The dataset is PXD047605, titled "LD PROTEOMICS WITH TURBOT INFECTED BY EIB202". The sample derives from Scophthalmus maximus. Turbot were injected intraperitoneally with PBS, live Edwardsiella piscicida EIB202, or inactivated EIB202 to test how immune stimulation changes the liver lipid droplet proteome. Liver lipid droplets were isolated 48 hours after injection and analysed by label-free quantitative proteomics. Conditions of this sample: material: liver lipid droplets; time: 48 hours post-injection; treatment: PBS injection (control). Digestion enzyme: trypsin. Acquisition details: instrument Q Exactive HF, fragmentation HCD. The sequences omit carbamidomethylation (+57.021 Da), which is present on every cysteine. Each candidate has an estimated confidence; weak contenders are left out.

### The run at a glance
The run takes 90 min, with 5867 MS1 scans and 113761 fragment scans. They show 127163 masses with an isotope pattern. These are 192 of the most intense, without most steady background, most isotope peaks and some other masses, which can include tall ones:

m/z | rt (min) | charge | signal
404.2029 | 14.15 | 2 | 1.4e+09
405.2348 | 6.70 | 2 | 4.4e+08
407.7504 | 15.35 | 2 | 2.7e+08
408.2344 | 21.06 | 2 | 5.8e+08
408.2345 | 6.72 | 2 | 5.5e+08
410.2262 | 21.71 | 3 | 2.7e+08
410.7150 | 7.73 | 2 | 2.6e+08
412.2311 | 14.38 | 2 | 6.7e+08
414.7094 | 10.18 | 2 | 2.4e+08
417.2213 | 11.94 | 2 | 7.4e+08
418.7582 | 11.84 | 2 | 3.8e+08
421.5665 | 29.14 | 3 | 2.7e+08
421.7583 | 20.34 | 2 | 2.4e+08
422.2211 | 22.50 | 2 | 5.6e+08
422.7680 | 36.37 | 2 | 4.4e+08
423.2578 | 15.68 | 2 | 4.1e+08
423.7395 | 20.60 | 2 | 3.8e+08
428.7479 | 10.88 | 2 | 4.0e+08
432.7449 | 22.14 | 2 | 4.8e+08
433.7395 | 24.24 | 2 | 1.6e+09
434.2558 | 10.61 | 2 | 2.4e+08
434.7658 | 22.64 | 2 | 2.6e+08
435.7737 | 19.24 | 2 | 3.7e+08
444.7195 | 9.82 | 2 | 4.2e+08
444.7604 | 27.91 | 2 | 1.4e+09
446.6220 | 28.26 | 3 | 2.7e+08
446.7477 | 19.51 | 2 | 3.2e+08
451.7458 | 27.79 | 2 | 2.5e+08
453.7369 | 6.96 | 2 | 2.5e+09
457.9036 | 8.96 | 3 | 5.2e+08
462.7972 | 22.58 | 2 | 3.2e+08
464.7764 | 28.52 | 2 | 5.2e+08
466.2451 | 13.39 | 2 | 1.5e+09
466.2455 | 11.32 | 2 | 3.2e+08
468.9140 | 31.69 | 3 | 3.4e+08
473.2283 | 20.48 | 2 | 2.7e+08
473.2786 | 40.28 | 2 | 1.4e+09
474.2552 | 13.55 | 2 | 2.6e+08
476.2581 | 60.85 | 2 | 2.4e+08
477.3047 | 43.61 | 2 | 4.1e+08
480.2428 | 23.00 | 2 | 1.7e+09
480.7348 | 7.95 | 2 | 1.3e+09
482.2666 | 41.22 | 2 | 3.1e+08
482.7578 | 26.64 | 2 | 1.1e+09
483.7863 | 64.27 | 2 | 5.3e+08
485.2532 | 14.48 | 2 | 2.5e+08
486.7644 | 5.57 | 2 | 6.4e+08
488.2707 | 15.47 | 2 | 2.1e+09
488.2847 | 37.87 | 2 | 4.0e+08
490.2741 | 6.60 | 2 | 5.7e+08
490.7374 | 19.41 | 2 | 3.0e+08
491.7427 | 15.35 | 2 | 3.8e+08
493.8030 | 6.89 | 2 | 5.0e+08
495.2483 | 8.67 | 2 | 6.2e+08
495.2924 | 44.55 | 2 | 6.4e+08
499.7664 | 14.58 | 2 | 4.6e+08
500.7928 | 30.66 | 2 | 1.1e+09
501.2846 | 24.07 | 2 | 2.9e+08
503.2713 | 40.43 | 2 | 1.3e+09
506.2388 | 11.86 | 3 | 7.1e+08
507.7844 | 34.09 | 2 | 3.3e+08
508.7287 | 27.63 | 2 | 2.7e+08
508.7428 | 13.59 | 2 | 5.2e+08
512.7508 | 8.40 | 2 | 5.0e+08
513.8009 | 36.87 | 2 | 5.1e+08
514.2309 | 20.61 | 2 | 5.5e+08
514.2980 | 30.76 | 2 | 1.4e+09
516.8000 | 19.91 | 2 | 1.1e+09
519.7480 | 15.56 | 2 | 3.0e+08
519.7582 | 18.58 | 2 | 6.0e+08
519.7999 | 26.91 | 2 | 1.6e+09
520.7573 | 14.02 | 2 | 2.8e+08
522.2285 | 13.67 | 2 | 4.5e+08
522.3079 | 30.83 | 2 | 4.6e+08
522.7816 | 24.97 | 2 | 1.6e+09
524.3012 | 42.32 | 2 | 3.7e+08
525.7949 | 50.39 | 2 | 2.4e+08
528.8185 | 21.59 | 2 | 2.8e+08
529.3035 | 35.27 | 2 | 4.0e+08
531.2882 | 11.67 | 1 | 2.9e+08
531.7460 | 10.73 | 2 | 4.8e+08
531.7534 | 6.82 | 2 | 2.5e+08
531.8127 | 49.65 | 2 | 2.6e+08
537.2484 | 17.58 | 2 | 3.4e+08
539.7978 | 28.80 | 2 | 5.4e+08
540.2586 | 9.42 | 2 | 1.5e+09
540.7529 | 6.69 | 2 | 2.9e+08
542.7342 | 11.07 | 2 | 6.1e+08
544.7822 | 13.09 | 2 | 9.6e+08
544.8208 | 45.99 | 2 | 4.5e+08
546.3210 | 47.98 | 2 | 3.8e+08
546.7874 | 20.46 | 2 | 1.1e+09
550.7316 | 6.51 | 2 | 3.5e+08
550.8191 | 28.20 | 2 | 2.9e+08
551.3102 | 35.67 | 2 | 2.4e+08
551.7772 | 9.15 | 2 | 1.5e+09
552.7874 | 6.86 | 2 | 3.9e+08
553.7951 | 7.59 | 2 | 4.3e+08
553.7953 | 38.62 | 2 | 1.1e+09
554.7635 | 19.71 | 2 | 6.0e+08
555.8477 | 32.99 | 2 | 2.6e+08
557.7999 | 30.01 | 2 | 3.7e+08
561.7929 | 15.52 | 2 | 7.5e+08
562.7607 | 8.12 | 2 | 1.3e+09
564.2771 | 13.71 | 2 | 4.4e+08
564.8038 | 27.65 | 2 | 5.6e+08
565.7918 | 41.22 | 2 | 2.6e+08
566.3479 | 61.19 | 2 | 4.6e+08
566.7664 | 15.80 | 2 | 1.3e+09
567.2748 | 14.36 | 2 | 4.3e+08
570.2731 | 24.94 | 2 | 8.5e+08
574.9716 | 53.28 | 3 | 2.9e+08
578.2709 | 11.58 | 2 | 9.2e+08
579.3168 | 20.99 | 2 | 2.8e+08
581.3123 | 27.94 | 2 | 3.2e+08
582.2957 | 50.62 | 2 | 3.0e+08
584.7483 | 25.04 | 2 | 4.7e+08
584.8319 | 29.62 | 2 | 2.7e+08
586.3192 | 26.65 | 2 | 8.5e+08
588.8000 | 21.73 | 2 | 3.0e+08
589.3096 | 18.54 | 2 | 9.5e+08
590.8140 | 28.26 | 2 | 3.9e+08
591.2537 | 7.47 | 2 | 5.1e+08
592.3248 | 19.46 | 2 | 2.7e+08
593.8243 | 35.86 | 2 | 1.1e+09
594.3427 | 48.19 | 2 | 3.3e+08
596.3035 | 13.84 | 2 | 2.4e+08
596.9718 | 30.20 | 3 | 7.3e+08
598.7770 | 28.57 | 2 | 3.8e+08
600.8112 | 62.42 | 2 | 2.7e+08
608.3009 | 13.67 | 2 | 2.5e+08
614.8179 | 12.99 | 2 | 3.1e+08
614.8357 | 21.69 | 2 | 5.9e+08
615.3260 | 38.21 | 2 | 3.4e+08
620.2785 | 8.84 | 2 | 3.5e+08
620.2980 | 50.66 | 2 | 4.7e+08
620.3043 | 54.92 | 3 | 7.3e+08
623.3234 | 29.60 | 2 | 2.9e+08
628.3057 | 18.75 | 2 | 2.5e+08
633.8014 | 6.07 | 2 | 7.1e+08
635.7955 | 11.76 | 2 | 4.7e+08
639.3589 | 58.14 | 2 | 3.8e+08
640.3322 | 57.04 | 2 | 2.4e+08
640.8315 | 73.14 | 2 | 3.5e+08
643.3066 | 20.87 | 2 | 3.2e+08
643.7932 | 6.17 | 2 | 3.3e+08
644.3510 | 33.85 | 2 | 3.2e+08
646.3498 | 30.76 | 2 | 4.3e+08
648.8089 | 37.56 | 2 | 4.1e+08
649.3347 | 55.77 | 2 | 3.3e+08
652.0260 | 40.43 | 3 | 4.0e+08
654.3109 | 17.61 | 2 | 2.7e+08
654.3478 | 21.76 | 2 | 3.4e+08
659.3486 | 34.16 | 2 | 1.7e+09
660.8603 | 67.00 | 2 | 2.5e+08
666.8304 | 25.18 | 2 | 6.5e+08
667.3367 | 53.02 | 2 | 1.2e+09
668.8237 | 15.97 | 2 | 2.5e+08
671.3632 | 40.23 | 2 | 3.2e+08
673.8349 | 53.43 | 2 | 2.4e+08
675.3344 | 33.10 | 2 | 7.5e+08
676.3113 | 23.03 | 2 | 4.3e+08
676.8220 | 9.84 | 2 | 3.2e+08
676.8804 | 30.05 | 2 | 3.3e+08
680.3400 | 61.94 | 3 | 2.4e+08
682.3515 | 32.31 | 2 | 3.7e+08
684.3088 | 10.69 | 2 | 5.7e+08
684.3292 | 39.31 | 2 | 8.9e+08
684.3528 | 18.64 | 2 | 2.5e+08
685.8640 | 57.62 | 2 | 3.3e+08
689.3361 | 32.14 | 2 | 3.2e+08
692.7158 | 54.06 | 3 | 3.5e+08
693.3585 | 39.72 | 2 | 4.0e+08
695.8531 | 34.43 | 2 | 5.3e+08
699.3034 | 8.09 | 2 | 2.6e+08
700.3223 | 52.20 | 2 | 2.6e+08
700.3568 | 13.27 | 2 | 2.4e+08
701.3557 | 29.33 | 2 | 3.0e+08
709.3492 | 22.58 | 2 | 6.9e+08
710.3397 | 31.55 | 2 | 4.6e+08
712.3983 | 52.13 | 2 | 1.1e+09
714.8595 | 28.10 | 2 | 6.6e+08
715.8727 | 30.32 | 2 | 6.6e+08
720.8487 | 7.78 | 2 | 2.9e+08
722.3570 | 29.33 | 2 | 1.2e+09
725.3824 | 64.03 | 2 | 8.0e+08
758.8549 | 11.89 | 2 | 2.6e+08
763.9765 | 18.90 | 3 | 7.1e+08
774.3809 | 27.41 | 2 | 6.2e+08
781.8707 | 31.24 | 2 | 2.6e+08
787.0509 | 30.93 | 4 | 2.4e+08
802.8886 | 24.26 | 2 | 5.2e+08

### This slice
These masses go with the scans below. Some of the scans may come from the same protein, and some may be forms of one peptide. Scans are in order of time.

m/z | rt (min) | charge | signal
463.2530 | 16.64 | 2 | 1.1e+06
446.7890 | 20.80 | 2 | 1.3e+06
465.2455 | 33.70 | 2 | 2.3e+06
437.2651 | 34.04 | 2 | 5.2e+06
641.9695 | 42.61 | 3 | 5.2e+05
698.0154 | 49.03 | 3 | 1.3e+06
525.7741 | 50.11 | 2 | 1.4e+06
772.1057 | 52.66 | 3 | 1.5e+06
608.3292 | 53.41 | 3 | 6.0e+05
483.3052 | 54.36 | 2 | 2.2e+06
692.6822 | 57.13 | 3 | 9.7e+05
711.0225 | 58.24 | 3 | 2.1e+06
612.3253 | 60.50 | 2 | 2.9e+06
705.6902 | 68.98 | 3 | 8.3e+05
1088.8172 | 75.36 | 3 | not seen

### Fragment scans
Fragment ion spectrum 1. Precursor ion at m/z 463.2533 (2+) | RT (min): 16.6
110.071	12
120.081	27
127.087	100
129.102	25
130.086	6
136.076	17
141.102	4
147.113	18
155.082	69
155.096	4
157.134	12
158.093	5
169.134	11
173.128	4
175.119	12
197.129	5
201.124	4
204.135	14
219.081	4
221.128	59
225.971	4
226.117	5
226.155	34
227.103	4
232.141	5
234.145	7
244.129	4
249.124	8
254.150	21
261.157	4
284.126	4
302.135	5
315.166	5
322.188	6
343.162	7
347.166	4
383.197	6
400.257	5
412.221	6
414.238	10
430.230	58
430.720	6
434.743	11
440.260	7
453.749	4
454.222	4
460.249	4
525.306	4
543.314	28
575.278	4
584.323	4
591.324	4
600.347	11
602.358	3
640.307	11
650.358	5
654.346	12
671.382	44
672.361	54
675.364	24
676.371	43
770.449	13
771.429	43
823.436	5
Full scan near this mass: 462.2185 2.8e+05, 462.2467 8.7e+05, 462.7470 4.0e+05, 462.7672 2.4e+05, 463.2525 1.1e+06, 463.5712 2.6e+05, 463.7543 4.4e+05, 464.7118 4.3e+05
Explained peaks:
a2: 127.087
y1-H2O: 129.102
y1-NH3: 130.086
y1: 147.113
b2: 155.082
internal PV-CO: 169.134
internal PV: 197.129
y2: 204.135
a3: 226.155
internal PE: 227.103
b3: 254.150
internal PEG: 284.126
y3-H2O: 315.166
b4: 383.197
y4-H2O: 412.221
y4: 430.230
y8 2+: 434.743
y5-H2O: 525.306
y5: 543.314
y6-H2O: 654.346
y6: 672.361
y7: 771.429
Rank 1: GPVELPEGK
Est. probability: 0.99

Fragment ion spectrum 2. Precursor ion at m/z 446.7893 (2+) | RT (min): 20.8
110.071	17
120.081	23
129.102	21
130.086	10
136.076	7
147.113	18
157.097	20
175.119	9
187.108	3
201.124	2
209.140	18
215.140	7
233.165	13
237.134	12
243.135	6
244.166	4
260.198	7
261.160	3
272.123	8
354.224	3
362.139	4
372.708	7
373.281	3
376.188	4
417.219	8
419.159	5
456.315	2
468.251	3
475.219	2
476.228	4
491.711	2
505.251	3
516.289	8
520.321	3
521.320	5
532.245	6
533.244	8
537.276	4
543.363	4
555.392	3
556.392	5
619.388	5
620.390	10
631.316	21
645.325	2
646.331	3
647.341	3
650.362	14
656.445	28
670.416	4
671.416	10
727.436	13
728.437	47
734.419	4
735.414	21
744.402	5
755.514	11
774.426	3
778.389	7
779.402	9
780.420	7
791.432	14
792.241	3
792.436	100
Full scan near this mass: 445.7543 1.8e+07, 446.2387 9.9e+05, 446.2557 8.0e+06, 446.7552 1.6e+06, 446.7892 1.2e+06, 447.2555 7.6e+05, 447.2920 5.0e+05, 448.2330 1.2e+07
Explained peaks:
immonium H: 110.071
y1: 175.119
a2: 209.140
b2: 237.134
y5: 543.363
y6: 656.445
y7: 755.514
Rank 1: HVLLLAAR
Est. probability: 0.70
Probably co-isolated: VGDVM[+15.9949]IIK (2+), giving y1 147.113, b2 157.097, y2 260.198, b3 272.123, y3 373.281, y5 619.388, b6 631.316, y7 791.432

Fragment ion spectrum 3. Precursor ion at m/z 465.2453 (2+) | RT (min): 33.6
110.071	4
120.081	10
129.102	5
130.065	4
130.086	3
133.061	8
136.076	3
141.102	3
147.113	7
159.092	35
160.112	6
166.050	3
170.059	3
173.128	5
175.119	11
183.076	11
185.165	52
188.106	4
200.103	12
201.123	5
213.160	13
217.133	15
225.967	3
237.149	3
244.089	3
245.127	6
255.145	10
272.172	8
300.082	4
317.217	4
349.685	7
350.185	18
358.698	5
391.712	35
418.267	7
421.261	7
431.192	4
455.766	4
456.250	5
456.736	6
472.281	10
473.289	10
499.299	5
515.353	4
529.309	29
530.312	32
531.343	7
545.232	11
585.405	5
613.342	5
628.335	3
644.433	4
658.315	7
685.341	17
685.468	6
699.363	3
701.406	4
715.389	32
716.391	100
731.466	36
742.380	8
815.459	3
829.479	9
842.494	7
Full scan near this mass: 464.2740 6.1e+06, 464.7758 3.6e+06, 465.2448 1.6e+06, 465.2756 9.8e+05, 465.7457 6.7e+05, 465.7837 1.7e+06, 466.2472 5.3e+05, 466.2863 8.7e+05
Explained peaks:
immonium F: 120.081
y1: 175.119
a2: 217.133
b2: 245.127
y2-NH3: 255.145
y2: 272.172
y8 2+: 391.712
b4: 431.192
precursor-NH3 2+: 456.736
y5: 499.299
y6: 628.335
b7: 658.315
Rank 1: FPGEAVGPR
Est. probability: 0.99

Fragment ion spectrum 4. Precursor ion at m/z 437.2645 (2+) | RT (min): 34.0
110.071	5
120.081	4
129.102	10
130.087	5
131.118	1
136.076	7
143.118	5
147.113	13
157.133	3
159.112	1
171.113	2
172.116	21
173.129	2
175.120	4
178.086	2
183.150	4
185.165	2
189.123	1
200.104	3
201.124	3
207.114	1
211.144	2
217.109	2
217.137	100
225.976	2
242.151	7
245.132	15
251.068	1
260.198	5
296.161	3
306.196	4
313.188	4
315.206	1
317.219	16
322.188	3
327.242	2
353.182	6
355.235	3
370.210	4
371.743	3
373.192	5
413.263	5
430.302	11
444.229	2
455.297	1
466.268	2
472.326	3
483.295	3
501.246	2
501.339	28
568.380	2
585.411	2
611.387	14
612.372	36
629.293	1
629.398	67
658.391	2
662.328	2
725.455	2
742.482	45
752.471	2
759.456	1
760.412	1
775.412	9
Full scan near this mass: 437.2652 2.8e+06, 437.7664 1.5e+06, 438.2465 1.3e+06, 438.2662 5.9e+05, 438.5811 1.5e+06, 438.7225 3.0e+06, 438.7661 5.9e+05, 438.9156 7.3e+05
Explained peaks:
y1-H2O: 129.102
y1-NH3: 130.087
internal LG-CO: 143.118
y1: 147.113
internal LG: 171.113
internal QA: 200.104
a2: 217.137
internal LQ: 242.151
b2: 245.132
y2: 260.198
internal LQA: 313.188
y6 2+: 315.206
y3: 317.219
internal ALGL: 355.235
internal QALG: 370.210
y7 2+: 371.743
b3: 373.192
y4: 430.302
b4: 444.229
y5: 501.339
y6-NH3: 612.372
y6: 629.398
y7-NH3: 725.455
y7: 742.482
Rank 1: MLQALGLK
Est. probability: 0.99

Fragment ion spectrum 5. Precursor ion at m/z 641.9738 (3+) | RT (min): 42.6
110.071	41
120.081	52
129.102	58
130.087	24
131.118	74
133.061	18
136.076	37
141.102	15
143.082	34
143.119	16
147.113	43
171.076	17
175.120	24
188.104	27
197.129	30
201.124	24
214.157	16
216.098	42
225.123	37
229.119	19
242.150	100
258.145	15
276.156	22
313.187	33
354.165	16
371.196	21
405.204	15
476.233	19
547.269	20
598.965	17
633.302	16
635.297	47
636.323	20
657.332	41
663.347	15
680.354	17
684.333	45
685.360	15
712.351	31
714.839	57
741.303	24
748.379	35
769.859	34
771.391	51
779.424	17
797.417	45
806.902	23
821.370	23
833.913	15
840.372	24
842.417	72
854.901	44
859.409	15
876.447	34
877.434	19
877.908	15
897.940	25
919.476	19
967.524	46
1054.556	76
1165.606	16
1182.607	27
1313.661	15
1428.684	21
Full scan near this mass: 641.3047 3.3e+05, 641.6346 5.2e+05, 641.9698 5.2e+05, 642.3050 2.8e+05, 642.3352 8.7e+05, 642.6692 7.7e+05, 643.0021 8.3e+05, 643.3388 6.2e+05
Explained peaks:
immonium H: 110.071
immonium F: 120.081
y1-H2O: 129.102
y1-NH3: 130.087
y1: 147.113
a2: 188.104
b2: 216.098
y5-H2O 2+: 258.145
y6-NH3: 663.347
y6: 680.354
y13 2+: 712.351
y14 2+: 769.859
y7: 779.424
y16 2+: 854.901
Rank 1: NTGLDSSGFEHVFVGETK
Est. probability: 0.85
Probably co-isolated: LQAALDMQSGIIHAAEEK (3+), giving b2 242.150, y2 276.156, b3 313.187, y4 476.233, y5 547.269, y6 684.333, y7 797.417, y9 967.524, y10 1054.556, y11 1182.607, y13 1428.684

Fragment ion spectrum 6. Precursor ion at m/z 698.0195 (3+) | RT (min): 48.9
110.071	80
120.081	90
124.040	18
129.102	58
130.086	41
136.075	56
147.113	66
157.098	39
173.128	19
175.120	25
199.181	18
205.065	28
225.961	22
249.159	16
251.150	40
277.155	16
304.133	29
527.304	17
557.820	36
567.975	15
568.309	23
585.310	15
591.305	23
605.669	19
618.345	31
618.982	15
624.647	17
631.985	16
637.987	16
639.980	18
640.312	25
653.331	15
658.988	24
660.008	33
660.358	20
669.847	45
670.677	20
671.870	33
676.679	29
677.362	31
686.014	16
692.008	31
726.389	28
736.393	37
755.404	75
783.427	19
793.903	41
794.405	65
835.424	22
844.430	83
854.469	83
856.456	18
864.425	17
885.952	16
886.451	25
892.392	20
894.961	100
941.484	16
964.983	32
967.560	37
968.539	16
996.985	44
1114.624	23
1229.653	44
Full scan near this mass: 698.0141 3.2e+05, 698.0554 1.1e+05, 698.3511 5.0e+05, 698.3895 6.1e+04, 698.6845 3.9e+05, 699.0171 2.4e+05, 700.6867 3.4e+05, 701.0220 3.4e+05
Explained peaks:
immonium H: 110.071
immonium F: 120.081
a2: 129.102
y1-NH3: 130.086
y1: 147.113
b2: 157.098
internal GM[+15.9949]: 205.065
b3: 304.133
y9 2+: 557.820
y5: 618.345
y11 2+: 671.870
precursor-CH4SO 3+: 676.679
precursor-H2O 3+: 692.008
y12 2+: 736.393
y6: 755.404
y13 2+: 793.903
y13 2+ isotope: 794.405
y14-H2O 2+: 835.424
y14 2+: 844.430
y7: 854.469
y15-H2O 2+: 885.952
y15-NH3 2+: 886.451
y15 2+: 894.961
y17-CH4SO 2+: 964.983
y8: 967.560
y17 2+: 996.985
y9: 1114.624
y10: 1229.653
Rank 1: VGM[+15.9949]TTDEIDFIVHQETIK
Est. probability: 0.90

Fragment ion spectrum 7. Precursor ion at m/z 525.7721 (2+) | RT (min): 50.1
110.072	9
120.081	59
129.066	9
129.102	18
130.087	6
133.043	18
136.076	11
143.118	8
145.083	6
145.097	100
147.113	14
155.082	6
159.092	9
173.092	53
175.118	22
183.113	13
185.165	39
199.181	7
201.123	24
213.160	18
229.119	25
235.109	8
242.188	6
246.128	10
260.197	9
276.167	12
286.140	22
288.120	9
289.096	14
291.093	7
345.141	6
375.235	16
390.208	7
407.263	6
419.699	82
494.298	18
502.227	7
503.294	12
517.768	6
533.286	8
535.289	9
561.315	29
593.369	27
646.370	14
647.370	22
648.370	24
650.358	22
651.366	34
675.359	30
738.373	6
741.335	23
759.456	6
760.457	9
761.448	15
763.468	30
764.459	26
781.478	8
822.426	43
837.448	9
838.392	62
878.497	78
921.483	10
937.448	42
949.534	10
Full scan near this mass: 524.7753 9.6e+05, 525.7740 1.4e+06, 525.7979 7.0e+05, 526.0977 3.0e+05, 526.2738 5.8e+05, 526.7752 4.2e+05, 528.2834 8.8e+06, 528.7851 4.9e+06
Explained peaks:
immonium F: 120.081
immonium W: 159.092
y1: 175.118
a2: 201.123
b2: 229.119
y2: 276.167
y3: 375.235
y4: 561.315
y5: 675.359
y6: 822.426
y7: 937.448
Rank 1: LDFNWVTR
Est. probability: 0.99
Probably co-isolated: TADGIVSFLK (2+), giving y1 147.113, b2 173.092, y2 260.197, b3 288.120, b4 345.141, y3 407.263, y4 494.298, y5 593.369, y7 763.468, y8 878.497, y9 949.534

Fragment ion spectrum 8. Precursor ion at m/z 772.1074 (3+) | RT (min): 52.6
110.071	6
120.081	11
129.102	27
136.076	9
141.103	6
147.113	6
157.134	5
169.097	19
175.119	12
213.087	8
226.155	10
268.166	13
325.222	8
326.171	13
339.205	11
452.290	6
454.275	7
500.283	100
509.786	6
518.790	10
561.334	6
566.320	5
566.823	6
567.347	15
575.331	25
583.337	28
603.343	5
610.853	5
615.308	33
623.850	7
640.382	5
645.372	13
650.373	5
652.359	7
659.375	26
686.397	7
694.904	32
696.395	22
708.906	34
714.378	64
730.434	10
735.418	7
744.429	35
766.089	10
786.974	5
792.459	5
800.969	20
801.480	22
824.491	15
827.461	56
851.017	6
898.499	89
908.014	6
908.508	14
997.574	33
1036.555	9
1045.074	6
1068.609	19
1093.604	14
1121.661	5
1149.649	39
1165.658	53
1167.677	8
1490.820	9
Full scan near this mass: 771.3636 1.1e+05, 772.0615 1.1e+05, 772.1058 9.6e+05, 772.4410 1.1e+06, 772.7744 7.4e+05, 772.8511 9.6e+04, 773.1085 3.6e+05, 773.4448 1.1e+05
Explained peaks:
internal PA-CO: 141.103
internal PA: 169.097
y1: 175.119
internal PD: 213.087
b2: 226.155
internal PAV: 268.166
b3: 325.222
internal PVE: 326.171
internal PAVA: 339.205
internal PAVAL: 452.290
b4: 454.275
y4: 500.283
b9-H2O 2+: 509.786
b9 2+: 518.790
b10-H2O 2+: 566.320
b10-NH3 2+: 566.823
b5: 567.347
b10 2+: 575.331
y11 2+: 583.337
y5: 615.308
b11 2+: 623.850
b12-H2O 2+: 650.373
b12 2+: 659.375
b6: 696.395
b13 2+: 708.906
y6: 714.378
b14-H2O 2+: 735.418
b14 2+: 744.429
precursor-H2O 3+: 766.089
b15-NH3 2+: 792.459
b15 2+: 800.969
b7: 824.491
y7: 827.461
y8: 898.499
b17 2+: 908.014
b17 2+ isotope: 908.508
y9: 997.574
b9: 1036.555
y19 2+: 1045.074
y10: 1068.609
y20 2+: 1093.604
a10: 1121.661
b10: 1149.649
y11: 1165.658
y14: 1490.820
Rank 1: KPVEIEKPDLPAVALVDPVER
Est. probability: 0.99

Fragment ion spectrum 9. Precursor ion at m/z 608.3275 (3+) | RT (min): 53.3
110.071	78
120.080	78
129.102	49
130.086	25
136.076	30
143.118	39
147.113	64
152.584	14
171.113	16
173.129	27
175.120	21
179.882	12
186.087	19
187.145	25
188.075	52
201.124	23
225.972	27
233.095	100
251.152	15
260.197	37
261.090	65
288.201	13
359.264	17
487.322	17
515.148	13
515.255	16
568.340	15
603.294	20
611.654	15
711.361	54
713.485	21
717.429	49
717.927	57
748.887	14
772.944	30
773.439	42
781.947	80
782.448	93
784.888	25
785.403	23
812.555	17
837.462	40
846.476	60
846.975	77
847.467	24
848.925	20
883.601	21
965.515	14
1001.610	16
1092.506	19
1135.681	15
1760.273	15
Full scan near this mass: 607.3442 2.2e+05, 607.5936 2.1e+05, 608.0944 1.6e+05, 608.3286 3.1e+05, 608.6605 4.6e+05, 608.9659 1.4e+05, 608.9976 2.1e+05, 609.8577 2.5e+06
Explained peaks:
immonium H: 110.071
y1-H2O: 129.102
y1-NH3: 130.086
internal AV-CO: 143.118
y1: 147.113
internal AV: 171.113
internal GQ: 186.087
a2: 233.095
y2: 260.197
b2: 261.090
y3: 359.264
y4: 487.322
y10 2+: 568.340
b11-H2O 2+: 603.294
y6: 713.485
y13 2+: 717.429
y13 2+ isotope: 717.927
y14-H2O 2+: 772.944
y14-NH3 2+: 773.439
y14 2+: 781.947
y14 2+ isotope: 782.448
y7: 812.555
y15-H2O 2+: 837.462
y15 2+: 846.476
y15 2+ isotope: 846.975
y8: 883.601
y10: 1135.681
Rank 1: MEEGQLDHAVLLQVIK
Est. probability: 0.99

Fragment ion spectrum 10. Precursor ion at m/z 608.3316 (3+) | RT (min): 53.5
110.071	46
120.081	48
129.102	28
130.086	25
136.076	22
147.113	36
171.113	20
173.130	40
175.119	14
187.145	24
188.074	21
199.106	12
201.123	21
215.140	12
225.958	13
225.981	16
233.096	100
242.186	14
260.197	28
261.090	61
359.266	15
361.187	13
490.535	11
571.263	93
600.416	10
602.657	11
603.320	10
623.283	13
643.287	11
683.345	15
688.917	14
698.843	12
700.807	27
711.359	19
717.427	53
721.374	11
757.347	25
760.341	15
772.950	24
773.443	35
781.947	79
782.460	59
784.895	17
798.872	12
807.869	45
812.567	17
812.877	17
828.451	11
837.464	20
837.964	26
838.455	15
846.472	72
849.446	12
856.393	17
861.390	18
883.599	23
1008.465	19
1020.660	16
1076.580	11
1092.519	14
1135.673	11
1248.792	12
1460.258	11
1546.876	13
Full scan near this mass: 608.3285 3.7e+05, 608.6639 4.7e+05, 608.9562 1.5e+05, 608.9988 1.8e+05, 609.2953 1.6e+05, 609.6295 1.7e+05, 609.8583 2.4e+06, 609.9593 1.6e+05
Same precursor as scan 9 and at about the same time. The peaks in common include that scan's y2, y3, y7, y8, y10, y13 2+, y14 2+ and y15 2+.
Explained peaks:
immonium H: 110.071
y1-H2O: 129.102
y1-NH3: 130.086
y1: 147.113
internal AV: 171.113
a2: 233.096
y2-H2O: 242.186
y2: 260.197
b2: 261.090
y3: 359.266
y5: 600.416
precursor-NH3 3+: 602.657
y12 2+: 688.917
y13 2+: 717.427
y14-H2O 2+: 772.950
y14-NH3 2+: 773.443
y14 2+: 781.947
y7: 812.567
y15-H2O 2+: 837.464
y15-NH3 2+: 837.964
y15 2+: 846.472
y8: 883.599
y9: 1020.660
y10: 1135.673
Rank 1: MEEGQLDHAVLLQVIK
Est. probability: 0.99

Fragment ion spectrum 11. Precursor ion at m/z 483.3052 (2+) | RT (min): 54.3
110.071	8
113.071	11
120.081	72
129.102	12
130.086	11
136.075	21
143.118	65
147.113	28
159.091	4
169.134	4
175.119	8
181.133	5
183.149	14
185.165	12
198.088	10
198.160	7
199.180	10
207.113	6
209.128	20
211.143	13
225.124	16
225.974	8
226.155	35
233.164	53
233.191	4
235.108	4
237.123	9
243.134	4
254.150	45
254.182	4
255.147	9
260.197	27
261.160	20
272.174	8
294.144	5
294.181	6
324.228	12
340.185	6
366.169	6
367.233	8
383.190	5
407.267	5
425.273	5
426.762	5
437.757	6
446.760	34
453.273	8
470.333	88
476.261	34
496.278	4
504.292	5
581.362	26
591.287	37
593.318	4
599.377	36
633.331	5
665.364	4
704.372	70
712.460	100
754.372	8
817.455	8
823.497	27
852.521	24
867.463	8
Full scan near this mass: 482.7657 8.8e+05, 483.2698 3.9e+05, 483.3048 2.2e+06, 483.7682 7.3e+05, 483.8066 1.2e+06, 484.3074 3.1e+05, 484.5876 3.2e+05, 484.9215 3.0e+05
Explained peaks:
y1-H2O: 129.102
y1-NH3: 130.086
y1: 147.113
a2: 169.134
a3: 226.155
b3: 254.150
y2: 260.197
internal PLL: 324.228
internal LEP: 340.185
b4: 367.233
internal LEPL: 453.273
y4: 470.333
b5: 496.278
y5-H2O: 581.362
y5: 599.377
y6: 712.460
Rank 1: VPGLEPLLK
Est. probability: 0.99

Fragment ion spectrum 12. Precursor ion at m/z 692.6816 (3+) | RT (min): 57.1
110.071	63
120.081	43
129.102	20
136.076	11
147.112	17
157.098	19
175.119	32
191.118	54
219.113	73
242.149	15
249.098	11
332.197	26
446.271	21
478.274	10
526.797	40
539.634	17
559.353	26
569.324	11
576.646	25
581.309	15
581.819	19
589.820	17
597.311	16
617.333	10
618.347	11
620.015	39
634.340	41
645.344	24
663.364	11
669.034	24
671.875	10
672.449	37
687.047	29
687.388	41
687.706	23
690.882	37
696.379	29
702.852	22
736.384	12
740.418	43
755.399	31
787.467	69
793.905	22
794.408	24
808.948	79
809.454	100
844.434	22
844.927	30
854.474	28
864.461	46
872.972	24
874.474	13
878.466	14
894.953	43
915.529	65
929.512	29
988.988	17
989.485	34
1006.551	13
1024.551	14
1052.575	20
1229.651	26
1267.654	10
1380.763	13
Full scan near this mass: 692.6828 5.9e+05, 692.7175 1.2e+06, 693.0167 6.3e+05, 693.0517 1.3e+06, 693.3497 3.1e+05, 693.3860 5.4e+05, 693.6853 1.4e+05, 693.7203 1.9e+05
Against scan 6, the neutral mass is about 16.01 Da lighter. Shared peaks include that scan's y6, y7, y10, y11 2+, y12 2+, y13 2+, y14 2+ and y15 2+. Shifted by that mass, divided by the ion's charge: scan 6's y17 2+ to 988.988.
Explained peaks:
immonium H: 110.071
immonium F: 120.081
a2: 129.102
y1: 147.112
b2: 157.098
internal IVHQ: 478.274
y5: 618.347
y11-NH3 2+: 663.364
y11 2+: 671.875
y12 2+: 736.384
y6: 755.399
y13 2+: 793.905
y13 2+ isotope: 794.408
y14 2+: 844.434
y7: 854.474
y15 2+: 894.953
y17 2+: 988.988
y17 2+ isotope: 989.485
y10: 1229.651
Rank 1: VGMTTDEIDFIVHQETIK
Est. probability: 0.99
Probably co-isolated: AFLQHVLSQHQDLLSAIR (3+), giving y1 175.119, b2 219.113, b3 332.197, y4 446.271, y5 559.353, b5 597.311, b6 696.379, y7 787.467, y8 915.529, b9 1024.551, y12 1380.763

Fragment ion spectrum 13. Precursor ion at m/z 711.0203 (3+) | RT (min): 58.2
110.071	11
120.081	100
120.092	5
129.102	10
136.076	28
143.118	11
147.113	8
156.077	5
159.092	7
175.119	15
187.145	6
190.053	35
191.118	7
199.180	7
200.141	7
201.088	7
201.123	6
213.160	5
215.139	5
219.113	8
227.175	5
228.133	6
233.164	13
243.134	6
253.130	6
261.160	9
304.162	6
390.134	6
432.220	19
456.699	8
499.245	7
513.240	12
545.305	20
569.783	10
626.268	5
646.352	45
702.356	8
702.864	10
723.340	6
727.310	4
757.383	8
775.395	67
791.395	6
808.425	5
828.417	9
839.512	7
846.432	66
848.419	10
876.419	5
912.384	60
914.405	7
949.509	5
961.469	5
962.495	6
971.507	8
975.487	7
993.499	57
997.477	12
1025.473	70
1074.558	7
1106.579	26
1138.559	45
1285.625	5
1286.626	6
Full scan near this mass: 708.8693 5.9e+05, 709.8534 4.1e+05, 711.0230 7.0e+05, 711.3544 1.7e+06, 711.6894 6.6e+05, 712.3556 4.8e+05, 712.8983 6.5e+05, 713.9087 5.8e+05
Explained peaks:
immonium H: 110.071
immonium F: 120.081
y1: 175.119
internal TL-CO: 187.145
b1: 190.053
internal FA-CO: 191.118
internal IL-CO: 199.180
internal EA: 201.088
internal TL: 215.139
internal FA: 219.113
internal IL: 227.175
internal LF-CO: 233.164
internal LF: 261.160
y2: 304.162
b3: 390.134
y3: 432.220
b8 2+: 456.699
b9 2+: 513.240
y4: 545.305
b10 2+: 569.783
y5: 646.352
b6: 727.310
y6-H2O: 757.383
y6: 775.395
y7-H2O: 828.417
y7: 846.432
b8: 912.384
b9-CH4SO: 961.469
y17-H2O 2+: 962.495
y17 2+: 971.507
y8-H2O: 975.487
y8: 993.499
a9: 997.477
b9: 1025.473
b10-CH4SO: 1074.558
y9: 1106.579
b10: 1138.559
b11: 1285.625
b11 isotope: 1286.626
Rank 1: [+42.0106]-M[+15.9949]EAVHTQGILFAETLQER
Est. probability: 0.99

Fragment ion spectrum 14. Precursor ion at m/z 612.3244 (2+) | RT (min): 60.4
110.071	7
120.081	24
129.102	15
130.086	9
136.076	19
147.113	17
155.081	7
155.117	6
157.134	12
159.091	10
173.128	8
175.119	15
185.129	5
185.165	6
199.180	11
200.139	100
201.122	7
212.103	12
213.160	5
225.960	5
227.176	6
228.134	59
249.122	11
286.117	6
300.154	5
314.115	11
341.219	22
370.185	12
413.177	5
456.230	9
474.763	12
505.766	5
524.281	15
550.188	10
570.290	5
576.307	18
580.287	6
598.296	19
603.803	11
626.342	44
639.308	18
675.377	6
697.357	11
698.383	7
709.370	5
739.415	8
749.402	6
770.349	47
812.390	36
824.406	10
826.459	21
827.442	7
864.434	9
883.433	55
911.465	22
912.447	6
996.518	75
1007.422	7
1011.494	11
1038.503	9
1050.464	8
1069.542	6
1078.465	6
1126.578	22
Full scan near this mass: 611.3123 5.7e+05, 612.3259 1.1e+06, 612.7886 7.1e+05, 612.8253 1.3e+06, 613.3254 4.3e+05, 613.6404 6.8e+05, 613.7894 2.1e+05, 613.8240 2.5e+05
Explained peaks:
b2: 155.081
immonium W: 159.091
y1: 175.119
b3: 212.103
b6-H2O: 580.287
b6: 598.296
precursor-NH3 2+: 603.803
y5: 626.342
y6: 739.415
y7: 826.459
y9: 1069.542
y10: 1126.578
Rank 1: PGGWSLPWAPR
Est. probability: 0.90

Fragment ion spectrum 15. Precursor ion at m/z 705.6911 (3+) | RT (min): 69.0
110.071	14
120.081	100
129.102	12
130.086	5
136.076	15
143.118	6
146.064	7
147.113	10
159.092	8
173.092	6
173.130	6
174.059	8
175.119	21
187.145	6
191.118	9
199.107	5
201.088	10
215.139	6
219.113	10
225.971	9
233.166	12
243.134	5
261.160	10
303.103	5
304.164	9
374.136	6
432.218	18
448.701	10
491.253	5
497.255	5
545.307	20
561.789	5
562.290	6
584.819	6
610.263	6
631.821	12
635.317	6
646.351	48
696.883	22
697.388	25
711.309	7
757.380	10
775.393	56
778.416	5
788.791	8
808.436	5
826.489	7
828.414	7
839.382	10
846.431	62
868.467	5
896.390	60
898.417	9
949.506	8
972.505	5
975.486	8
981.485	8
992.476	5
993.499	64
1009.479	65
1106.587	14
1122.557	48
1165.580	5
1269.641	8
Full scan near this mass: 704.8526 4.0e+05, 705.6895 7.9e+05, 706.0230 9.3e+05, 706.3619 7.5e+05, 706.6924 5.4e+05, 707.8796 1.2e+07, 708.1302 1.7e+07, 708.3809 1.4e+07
Against scan 13, this peptide measures about 15.99 Da lighter. Shared peaks include that scan's y2, y3, y4, y5, y6, y7, y8 and y9. Moved by the same mass, divided by the ion's charge: scan 13's b3 to 374.136, b6 to 711.309, b8 to 896.390, b8 2+ to 448.701, b9 to 1009.479.
Explained peaks:
immonium H: 110.071
immonium F: 120.081
a1: 146.064
internal EA-CO: 173.092
b1: 174.059
y1: 175.119
internal TL-CO: 187.145
internal FA-CO: 191.118
internal EA: 201.088
internal TL: 215.139
internal FA: 219.113
internal LF-CO: 233.166
internal LF: 261.160
b2: 303.103
y2: 304.164
b3: 374.136
y3: 432.218
b8 2+: 448.701
y8 2+: 497.255
y4: 545.307
b10 2+: 561.789
b10 2+ isotope: 562.290
b5: 610.263
b11 2+: 635.317
y5: 646.351
b6: 711.309
y6-H2O: 757.380
y6: 775.393
y7-H2O: 828.414
b7: 839.382
y7: 846.431
b8: 896.390
y8-H2O: 975.486
a9: 981.485
y8: 993.499
b9: 1009.479
y9: 1106.587
b10: 1122.557
b11: 1269.641
Rank 1: [+42.0106]-MEAVHTQGILFAETLQER
Est. probability: 0.99

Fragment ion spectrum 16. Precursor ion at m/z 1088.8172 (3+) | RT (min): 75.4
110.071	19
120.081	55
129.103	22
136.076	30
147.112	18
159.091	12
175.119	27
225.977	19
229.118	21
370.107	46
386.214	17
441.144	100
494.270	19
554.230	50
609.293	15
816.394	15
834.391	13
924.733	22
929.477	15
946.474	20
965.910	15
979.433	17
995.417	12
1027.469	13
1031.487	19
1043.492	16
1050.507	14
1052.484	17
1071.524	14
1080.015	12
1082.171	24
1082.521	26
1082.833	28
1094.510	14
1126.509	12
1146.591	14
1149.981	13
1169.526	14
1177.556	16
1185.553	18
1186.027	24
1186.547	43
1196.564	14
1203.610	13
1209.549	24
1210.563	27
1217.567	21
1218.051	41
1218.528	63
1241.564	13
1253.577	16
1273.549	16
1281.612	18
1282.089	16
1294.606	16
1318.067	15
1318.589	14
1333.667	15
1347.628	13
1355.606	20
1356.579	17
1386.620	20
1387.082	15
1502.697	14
Explained peaks: nothing assigned
Rank 1: no peptide assigned

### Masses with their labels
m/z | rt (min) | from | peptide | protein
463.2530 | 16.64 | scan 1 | GPVELPEGK | SLC38A10
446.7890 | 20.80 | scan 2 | HVLLLAAR (uncertain) | metap1d, if the peptide is right
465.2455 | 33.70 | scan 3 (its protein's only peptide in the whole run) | FPGEAVGPR | Putative GRB2-associated-binding protein 1-like (A0A2U9B067) (rests on one peptide)
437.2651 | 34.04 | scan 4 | MLQALGLK | Major vault protein (A0A6A4SDG7)
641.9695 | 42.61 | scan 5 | NTGLDSSGFEHVFVGETK | Liprin-beta-1 (A0A6A4T1F1)
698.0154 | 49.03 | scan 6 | VGM[+15.9949]TTDEIDFIVHQETIK | metap1d
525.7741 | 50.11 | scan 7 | LDFNWVTR | Liprin-beta-1 (A0A6A4T1F1)
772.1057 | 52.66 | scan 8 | KPVEIEKPDLPAVALVDPVER | SLC38A10
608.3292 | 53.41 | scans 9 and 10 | MEEGQLDHAVLLQVIK | SLC38A10
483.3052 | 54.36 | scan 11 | VPGLEPLLK | SLC38A10
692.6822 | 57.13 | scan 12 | VGMTTDEIDFIVHQETIK | metap1d
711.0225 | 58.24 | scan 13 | [+42.0106]-M[+15.9949]EAVHTQGILFAETLQER | g6pc3
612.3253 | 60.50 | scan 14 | PGGWSLPWAPR | g6pc3
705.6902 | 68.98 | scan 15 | [+42.0106]-MEAVHTQGILFAETLQER | g6pc3
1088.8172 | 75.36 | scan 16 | no label | -

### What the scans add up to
- Scans 1, 8, 9, 10 and 11: 4 peptides of Solute carrier family 38 member 10 (SLC38A10, A0A8D3AFK8). These scans cover residues 431-451, 461-469, 648-663 and 1069-1077 of its 1112 residues.
- Scans 5 and 7: 2 peptides of Liprin-beta-1 (F2P81_007164, A0A6A4T1F1). These scans cover residues 634-641 and 1078-1095 of its 1221 residues.
- Scans 13, 14 and 15: 2 peptides of Glucose-6-phosphatase (g6pc3, A0A2U9CN61). These scans cover residues 1-18 and 269-279 of its 339 residues.